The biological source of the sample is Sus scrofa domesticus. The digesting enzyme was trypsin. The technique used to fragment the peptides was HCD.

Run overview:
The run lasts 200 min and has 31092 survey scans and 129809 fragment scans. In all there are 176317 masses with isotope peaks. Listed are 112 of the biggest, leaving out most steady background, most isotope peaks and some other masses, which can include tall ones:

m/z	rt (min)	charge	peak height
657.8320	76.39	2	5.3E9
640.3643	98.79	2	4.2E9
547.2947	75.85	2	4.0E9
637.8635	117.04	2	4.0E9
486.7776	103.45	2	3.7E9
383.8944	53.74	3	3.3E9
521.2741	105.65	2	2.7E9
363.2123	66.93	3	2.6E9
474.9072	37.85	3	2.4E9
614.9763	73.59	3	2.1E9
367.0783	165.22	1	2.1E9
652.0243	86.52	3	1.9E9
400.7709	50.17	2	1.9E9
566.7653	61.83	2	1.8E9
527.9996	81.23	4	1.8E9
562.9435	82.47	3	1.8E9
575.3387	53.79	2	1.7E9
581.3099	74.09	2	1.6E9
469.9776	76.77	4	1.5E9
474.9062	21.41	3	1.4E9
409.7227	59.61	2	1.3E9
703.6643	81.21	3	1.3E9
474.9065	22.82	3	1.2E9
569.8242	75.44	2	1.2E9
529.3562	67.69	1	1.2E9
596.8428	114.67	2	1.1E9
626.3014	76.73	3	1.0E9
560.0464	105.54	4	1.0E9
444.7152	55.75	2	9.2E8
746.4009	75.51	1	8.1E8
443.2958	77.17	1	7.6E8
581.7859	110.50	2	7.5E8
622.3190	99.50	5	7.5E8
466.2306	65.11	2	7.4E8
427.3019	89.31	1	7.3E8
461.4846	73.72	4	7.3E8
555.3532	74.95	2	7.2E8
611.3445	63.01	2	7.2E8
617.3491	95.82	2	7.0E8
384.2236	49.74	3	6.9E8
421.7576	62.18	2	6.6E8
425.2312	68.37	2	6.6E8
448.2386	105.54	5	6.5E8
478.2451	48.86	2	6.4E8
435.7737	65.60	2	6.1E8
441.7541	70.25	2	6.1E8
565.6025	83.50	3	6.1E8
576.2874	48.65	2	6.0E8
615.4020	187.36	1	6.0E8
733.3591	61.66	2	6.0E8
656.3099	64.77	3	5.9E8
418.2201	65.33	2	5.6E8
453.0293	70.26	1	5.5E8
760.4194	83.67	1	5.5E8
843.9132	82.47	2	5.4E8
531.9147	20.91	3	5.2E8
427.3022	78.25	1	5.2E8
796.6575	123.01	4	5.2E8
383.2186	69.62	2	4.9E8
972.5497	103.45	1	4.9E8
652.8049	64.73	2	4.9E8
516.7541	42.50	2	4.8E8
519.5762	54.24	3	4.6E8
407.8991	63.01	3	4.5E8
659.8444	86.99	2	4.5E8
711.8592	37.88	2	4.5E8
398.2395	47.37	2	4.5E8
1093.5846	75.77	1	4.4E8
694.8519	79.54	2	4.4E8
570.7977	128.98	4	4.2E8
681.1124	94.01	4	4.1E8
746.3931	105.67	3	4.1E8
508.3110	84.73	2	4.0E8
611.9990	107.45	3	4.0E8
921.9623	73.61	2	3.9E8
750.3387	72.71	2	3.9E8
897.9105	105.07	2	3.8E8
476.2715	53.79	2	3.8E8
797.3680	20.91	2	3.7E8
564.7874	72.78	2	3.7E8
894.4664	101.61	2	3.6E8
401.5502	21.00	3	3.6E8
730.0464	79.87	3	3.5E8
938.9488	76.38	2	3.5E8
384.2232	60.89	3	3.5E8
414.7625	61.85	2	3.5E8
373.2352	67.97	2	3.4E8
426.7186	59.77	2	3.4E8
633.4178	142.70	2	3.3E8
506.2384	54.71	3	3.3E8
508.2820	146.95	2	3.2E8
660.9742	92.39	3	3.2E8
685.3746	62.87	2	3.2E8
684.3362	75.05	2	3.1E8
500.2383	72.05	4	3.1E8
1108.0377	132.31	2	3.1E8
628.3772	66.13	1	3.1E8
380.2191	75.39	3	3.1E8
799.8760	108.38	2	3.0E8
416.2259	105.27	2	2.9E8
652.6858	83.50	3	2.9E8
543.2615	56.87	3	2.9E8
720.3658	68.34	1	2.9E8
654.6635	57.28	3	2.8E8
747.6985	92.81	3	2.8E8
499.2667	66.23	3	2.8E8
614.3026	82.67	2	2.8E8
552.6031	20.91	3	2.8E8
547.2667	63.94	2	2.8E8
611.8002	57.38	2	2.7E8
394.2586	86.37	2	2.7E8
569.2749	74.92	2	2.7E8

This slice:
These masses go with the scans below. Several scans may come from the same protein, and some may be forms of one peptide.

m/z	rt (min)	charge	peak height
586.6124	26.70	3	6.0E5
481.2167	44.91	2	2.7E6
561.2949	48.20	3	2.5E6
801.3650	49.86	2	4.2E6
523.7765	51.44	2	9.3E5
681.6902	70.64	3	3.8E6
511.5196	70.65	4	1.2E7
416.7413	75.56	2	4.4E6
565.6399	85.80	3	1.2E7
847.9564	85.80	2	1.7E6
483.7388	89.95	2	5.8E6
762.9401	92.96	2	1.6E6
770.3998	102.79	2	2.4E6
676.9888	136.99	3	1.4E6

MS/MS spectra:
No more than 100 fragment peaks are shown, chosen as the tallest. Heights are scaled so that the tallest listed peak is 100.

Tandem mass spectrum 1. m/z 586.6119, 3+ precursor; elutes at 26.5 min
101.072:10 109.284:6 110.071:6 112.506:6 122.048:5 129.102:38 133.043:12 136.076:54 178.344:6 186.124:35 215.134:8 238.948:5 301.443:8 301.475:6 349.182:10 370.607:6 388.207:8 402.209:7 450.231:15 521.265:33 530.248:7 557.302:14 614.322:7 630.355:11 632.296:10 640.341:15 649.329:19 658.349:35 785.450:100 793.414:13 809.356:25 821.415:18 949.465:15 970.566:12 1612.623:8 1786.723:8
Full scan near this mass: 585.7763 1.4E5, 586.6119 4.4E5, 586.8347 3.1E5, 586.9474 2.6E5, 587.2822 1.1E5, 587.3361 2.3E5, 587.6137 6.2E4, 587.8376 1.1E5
Proposed peptides:
1. REITGTYQC(cam)QATSSR (prob. 99%)
Ion assignments: 101.072 Imm-Q; 133.043 Imm-C(cam); 136.076 Imm-Y; 349.182 y(3); 402.209 b(7)-H2O^2; 450.231 y(4); 521.265 y(5); 557.302 b(5); 630.355 a(6); 632.296 y(6)-NH3; 640.341 b(6)-H2O; 649.329 y(6); 658.349 b(6); 793.414 a(7); 809.356 y(7); 821.415 b(7); 949.465 b(8)

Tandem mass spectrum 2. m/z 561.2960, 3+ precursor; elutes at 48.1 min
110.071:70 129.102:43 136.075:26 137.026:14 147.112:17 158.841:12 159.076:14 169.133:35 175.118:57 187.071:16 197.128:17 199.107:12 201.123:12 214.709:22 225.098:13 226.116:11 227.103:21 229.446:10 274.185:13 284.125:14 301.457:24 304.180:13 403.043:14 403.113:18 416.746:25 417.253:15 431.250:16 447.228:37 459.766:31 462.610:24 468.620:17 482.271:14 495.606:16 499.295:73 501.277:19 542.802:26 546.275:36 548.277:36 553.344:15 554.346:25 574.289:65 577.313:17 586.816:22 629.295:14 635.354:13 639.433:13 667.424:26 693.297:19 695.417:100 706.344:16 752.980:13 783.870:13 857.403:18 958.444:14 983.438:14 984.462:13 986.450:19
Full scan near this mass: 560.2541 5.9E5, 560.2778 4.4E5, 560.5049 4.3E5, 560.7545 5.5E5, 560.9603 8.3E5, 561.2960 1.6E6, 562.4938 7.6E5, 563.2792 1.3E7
Proposed peptides:
1. RATSSAPEGEPVPQVR with an M+1 precursor (prob. 90%)
Ion assignments: 175.118 y(1); 274.185 y(2); 284.125 internal PEG; 482.271 y(4)-NH3; 499.295 y(4); 574.289 b(6); 695.417 y(6); 857.403 b(9); 986.450 b(10)

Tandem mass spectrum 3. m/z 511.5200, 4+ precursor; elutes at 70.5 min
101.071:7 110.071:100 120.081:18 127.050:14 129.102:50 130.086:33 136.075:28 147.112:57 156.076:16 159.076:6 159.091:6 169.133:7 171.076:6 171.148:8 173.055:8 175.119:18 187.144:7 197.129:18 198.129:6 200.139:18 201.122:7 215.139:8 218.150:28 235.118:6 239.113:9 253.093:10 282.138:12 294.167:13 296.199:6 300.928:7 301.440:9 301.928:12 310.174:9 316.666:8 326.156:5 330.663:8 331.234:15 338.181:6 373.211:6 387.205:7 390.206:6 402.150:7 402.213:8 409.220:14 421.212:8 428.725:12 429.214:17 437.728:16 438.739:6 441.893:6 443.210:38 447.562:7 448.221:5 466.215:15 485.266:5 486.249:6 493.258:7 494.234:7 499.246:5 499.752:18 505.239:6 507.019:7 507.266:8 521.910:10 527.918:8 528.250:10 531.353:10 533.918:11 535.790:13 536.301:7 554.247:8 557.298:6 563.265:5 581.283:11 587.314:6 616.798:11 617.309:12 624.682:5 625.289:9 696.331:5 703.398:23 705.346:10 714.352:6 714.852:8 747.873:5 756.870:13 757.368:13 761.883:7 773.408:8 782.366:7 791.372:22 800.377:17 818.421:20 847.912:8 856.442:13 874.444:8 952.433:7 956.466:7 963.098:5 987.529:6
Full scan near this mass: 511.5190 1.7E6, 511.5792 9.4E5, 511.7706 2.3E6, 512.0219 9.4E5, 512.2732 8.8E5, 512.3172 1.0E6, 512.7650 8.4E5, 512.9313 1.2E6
Proposed peptides:
1. GDHRPPLTITHN(deam)GDSLLAK (prob. 98%)
Ion assignments: 110.071 Imm-H; 129.102 y(1)-H2O; 130.086 y(1)-NH3; 147.112 y(1); 156.076 b(4)^3; 173.055 b(2); 187.144 internal LT-CO; 197.129 internal LT-H2O; 200.139 y(2)-H2O; 201.122 y(2)-NH3; 215.139 internal LT; 218.150 y(2); 239.113 internal TH; 253.093 internal DH; 282.138 b(5)^2; 294.167 internal HR; 330.663 b(6)^2; 331.234 y(3); 387.205 b(7)^2; 409.220 b(11)^3; 428.725 b(8)-H2O^2; 429.214 b(8)-NH3^2; 437.728 b(8)^2; 447.562 b(12)^3; 466.215 b(4); 485.266 b(9)-H2O^2; 507.019 prec-H2O^4; 507.266 prec-NH3^4; 531.353 y(5); 533.918 b(15)^3; 535.790 b(10)-H2O^2; 563.265 b(5); 703.398 y(7); 756.870 b(14)^2; 757.368 b(14)^2 13C; 773.408 b(7); 791.372 b(15)-H2O^2; 800.377 b(15)^2; 818.421 y(8); 847.912 b(16)-H2O^2; 856.442 b(8)-H2O; 874.444 b(8); 987.529 b(9)

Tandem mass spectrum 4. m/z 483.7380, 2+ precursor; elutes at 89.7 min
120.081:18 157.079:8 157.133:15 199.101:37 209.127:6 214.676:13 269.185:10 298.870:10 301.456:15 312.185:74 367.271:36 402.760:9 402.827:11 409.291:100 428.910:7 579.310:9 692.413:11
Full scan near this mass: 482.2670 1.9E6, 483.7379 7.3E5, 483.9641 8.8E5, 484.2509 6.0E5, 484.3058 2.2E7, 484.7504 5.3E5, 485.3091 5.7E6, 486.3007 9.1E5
Proposed peptides:
1. NC(cam)IGDFLK (prob. 50%)
2. something else (prob. 50%)
Ion assignments: 120.081 Imm-F; 579.310 y(5)

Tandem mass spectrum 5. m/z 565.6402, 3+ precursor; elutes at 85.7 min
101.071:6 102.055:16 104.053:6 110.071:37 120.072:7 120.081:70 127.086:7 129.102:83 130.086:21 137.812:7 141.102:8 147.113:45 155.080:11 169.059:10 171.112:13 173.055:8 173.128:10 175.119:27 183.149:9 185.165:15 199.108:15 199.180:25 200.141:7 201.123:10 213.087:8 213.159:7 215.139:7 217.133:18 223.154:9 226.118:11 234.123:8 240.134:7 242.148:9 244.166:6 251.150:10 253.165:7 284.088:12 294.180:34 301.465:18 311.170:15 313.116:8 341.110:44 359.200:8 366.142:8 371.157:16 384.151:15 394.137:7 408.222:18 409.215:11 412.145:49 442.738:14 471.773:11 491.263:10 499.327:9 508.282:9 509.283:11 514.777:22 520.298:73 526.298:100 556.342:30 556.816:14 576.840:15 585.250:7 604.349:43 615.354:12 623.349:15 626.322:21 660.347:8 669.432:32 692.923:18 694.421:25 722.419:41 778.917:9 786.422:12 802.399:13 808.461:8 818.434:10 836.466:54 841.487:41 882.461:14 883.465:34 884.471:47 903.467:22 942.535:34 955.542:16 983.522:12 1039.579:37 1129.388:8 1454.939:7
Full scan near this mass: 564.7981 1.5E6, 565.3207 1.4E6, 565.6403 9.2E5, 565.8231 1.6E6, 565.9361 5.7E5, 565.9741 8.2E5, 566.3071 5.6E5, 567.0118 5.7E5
Proposed peptides:
1. EGDGALLPTGDLGPVKR (prob. 90%)
Ion assignments: 102.055 a(1); 169.059 b(2)-H2O; 175.119 y(1); 242.148 internal GAL; 284.088 b(3)-H2O; 341.110 b(4)-H2O; 371.157 internal PTGD; 412.145 b(5)-H2O; 471.773 y(9)^2; 499.327 y(4); 520.298 y(10)^2; 576.840 y(11)^2; 669.432 y(6); 841.487 y(8); 942.535 y(9); 1039.579 y(10)

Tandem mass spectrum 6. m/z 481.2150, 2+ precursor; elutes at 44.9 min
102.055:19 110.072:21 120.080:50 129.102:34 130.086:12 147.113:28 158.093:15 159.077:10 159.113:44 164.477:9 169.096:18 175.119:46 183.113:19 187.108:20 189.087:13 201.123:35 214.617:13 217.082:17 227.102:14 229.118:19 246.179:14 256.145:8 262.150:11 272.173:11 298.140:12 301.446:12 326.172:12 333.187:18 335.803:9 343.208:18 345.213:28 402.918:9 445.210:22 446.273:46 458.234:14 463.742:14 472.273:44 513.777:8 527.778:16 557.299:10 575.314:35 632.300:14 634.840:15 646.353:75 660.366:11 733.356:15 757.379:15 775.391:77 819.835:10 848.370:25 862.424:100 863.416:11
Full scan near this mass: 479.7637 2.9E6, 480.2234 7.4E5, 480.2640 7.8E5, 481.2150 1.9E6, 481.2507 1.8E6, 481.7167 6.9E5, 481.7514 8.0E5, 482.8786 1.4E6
Proposed peptides: unknown

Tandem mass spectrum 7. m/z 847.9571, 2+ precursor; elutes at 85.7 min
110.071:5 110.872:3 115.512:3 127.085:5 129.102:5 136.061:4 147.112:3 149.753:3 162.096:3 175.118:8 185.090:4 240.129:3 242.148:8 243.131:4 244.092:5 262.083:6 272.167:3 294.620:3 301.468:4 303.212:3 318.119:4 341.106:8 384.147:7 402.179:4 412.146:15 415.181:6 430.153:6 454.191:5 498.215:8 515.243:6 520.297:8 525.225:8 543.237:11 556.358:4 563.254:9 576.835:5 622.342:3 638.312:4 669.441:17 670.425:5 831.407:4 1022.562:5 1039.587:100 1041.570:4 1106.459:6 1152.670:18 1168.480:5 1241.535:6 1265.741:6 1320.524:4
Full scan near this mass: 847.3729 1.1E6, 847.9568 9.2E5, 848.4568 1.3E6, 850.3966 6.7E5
Same neutral mass as scan 5, in a different charge state and at about the same time. The peaks in common include scan 5's y(1), y(6), y(10), y(10)^2 and y(11)^2.
Proposed peptides:
1. EGDGALLPTGDLGPVKR (prob. 90%)
Ion assignments: 175.118 y(1); 242.148 internal GAL; 244.092 internal DGA; 303.212 y(2); 341.106 b(4)-H2O; 412.146 b(5)-H2O; 430.153 b(5); 515.243 a(6); 520.297 y(10)^2; 525.225 b(6)-H2O; 543.237 b(6); 556.358 y(5); 576.835 y(11)^2; 638.312 b(7)-H2O; 669.441 y(6); 1022.562 y(10)-NH3; 1039.587 y(10); 1152.670 y(11); 1265.741 y(12)

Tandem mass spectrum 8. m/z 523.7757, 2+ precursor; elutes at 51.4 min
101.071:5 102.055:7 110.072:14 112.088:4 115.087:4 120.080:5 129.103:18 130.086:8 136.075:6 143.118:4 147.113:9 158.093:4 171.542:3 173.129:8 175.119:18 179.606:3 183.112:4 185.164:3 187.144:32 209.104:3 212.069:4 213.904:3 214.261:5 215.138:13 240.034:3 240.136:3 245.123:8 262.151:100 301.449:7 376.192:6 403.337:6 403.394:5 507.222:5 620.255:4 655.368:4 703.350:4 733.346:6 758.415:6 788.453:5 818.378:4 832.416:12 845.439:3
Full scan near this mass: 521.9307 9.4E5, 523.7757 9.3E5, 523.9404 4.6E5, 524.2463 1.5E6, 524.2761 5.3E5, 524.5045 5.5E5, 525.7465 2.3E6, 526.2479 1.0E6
Proposed peptides:
1. TIVIEDNRS (prob. 99%)
Ion assignments: 102.055 Imm-E; 112.088 Imm-R-NH3; 187.144 a(2); 215.138 b(2); 245.123 y(2)-NH3; 262.151 y(2); 376.192 y(3); 620.255 y(5); 733.346 y(6); 832.416 y(7)

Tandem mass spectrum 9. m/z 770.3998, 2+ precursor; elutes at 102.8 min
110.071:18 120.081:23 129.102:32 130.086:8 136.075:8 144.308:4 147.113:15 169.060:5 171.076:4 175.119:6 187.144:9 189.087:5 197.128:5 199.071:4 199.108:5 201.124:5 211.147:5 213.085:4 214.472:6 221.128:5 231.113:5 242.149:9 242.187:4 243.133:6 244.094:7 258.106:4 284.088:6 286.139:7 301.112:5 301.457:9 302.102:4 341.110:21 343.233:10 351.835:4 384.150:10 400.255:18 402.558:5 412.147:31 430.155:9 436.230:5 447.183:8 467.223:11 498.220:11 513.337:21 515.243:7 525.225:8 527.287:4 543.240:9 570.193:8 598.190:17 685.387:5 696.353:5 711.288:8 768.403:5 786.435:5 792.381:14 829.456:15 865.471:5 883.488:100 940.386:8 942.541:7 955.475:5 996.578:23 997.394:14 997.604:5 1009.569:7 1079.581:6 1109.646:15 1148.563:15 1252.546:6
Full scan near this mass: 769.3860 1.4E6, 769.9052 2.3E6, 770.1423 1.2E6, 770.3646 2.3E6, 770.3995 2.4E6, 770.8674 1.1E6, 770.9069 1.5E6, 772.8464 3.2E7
Proposed peptides:
1. EGDGALLPTGDLGPVK with an M+1 precursor (prob. 90%)
Ion assignments: 129.102 y(1)-H2O; 130.086 y(1)-NH3; 147.113 y(1); 169.060 b(2)-H2O; 197.128 internal PV; 199.108 internal PT; 242.149 internal GAL; 244.094 internal DGA; 284.088 b(3)-H2O; 286.139 internal GDL; 301.112 internal GDGA; 302.102 b(3); 341.110 b(4)-H2O; 343.233 y(3); 400.255 y(4); 412.147 b(5)-H2O; 430.155 b(5); 513.337 y(5); 515.243 a(6); 525.225 b(6)-H2O; 543.240 b(6); 685.387 y(7); 786.435 y(8); 865.471 y(9)-H2O; 883.488 y(9); 996.578 y(10); 1109.646 y(11)

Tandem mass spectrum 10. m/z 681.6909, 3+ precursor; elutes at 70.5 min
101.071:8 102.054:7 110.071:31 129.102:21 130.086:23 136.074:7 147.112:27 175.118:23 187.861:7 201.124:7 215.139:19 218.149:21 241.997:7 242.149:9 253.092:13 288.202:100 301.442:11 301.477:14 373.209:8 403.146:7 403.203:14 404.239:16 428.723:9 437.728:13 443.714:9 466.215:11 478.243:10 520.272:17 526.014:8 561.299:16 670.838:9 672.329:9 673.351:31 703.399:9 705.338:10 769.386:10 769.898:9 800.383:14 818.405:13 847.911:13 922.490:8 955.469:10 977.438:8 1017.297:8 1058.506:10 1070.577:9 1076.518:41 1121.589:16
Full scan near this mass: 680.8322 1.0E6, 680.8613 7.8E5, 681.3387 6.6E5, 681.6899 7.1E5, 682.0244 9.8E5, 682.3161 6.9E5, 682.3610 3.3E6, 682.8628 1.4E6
The same neutral mass as scan 3, at another charge and at about the same time. Shared peaks include that scan's b(4), b(8)^2, b(15)^2, y(1), y(2) and y(7).
Proposed peptides:
1. GDHRPPLTITHN(deam)GDSLLAK (prob. 90%)
Ion assignments: 110.071 Imm-H; 129.102 y(1)-H2O; 130.086 y(1)-NH3; 147.112 y(1); 201.124 y(2)-NH3; 218.149 y(2); 428.723 b(8)-H2O^2; 437.728 b(8)^2; 466.215 b(4); 478.243 y(9)^2; 670.838 b(12)^2; 703.399 y(7); 800.383 b(15)^2; 847.911 b(16)-H2O^2; 955.469 y(9); 1070.577 b(10)-H2O

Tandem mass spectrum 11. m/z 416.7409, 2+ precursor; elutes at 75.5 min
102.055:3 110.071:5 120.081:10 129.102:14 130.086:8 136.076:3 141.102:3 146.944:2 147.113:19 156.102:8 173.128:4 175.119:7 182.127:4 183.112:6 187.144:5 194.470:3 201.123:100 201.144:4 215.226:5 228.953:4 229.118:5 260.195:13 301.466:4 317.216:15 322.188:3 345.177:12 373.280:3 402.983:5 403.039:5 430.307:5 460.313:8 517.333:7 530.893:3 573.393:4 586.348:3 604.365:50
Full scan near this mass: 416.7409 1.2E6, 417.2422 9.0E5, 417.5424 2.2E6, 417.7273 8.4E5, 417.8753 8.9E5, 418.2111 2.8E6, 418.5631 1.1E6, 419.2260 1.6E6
Proposed peptides:
1. DISSIGLK (prob. 95%)
Ion assignments: 129.102 y(1)-H2O; 130.086 y(1)-NH3; 147.113 y(1); 201.123 a(2); 229.118 b(2); 260.195 y(2); 317.216 y(3); 345.177 internal SSIG; 517.333 y(5); 604.365 y(6)

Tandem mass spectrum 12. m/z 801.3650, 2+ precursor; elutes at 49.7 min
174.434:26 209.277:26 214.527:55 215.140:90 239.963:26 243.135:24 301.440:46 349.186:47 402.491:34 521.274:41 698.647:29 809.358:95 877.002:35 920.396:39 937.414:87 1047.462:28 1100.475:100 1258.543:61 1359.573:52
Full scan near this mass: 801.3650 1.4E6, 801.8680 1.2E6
Compared with scan 1, the neutral mass is about 156.10 Da lighter. Recurring here: that scan's y(3), y(5) and y(7).
Proposed peptides:
1. EITGTYQC(cam)QATSSR (prob. 99%)
Ion assignments: 215.140 a(2); 243.135 b(2); 349.186 y(3); 521.274 y(5); 809.358 y(7); 920.396 y(8)-NH3; 937.414 y(8); 1100.475 y(9); 1258.543 y(11); 1359.573 y(12)

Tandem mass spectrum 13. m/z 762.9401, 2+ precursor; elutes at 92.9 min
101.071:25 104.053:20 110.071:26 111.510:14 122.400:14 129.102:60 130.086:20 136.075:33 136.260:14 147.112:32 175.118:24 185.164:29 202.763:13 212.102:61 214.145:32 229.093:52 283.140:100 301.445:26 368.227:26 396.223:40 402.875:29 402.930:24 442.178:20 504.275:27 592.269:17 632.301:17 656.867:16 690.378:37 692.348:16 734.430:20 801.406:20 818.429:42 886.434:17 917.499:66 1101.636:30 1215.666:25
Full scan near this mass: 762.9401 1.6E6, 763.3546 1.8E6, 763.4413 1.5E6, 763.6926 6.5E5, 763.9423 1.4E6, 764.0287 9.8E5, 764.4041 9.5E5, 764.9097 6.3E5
Proposed peptides:
1. VLPNAIVQSVGVSGGK (prob. 99%)
Ion assignments: 101.071 Imm-Q; 129.102 y(1)-H2O; 130.086 y(1)-NH3; 147.112 y(1); 185.164 a(2); 283.140 internal PNA; 396.223 internal LPNA; 504.275 y(6); 656.867 y(14)^2; 690.378 y(8); 801.406 y(9)-NH3; 818.429 y(9); 917.499 y(10); 1101.636 y(12); 1215.666 y(13)

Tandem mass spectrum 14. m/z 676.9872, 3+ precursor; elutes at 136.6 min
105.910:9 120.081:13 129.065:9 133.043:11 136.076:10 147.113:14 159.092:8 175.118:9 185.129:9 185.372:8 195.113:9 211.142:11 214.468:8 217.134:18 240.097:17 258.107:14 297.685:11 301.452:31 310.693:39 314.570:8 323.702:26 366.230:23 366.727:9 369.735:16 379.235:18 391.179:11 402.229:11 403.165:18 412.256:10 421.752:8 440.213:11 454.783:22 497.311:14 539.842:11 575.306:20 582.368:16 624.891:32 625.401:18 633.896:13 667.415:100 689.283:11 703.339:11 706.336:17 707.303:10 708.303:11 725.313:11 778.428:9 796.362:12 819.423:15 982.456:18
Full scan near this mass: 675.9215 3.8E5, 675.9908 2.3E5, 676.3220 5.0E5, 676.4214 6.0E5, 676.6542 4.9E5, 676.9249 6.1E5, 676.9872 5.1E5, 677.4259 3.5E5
Proposed peptides:
1. EQGTQYLVC(cam)EIMLADEK with an M+2 precursor (prob. 90%)
Ion assignments: 133.043 Imm-C(cam); 136.076 Imm-Y; 147.113 y(1); 240.097 b(2)-H2O; 258.107 b(2); 391.179 y(3); 575.306 y(5); 689.283 b(6)-H2O; 706.336 y(6); 707.303 b(6); 708.303 b(6) 13C; 819.423 y(7)

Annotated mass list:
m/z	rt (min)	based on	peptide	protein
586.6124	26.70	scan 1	REITGTYQC(cam)QATSSR	ICAM1
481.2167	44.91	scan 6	unlabelled	-
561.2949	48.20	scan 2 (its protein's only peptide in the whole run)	RATSSAPEGEPVPQVR with an M+1 precursor	AIFM1 (rests on one peptide)
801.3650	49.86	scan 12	EITGTYQC(cam)QATSSR	ICAM1
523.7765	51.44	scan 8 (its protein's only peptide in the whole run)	TIVIEDNRS	TIMM21 (rests on one peptide)
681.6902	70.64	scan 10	GDHRPPLTITHN(deam)GDSLLAK	ICAM1
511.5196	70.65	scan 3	GDHRPPLTITHN(deam)GDSLLAK	ICAM1
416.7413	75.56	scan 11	DISSIGLK	CAND1
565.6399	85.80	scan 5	EGDGALLPTGDLGPVKR	ICAM1
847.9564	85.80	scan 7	EGDGALLPTGDLGPVKR	ICAM1
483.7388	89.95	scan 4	NC(cam)IGDFLK (only a guess)	CAND1, if the peptide is right
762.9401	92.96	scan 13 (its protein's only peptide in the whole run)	VLPNAIVQSVGVSGGK	AIFM1 (rests on one peptide)
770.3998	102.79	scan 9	EGDGALLPTGDLGPVK with an M+1 precursor	ICAM1
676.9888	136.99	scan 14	EQGTQYLVC(cam)EIMLADEK with an M+2 precursor	ICAM1

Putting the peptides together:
- Scans 1, 3, 5, 7, 9, 10, 12 and 14: 6 peptides of Intercellular adhesion molecule 1 (ICAM1, A0A4X1V553). These scans cover residues 267-285, 294-310 and 446-476 of its 545 residues.
- Scans 2 and 13: 2 peptides of Apoptosis-inducing factor 1, mitochondrial (AIFM1, A0A0B8RTX7). These scans cover residues 112-127 and 363-378 of its 613 residues.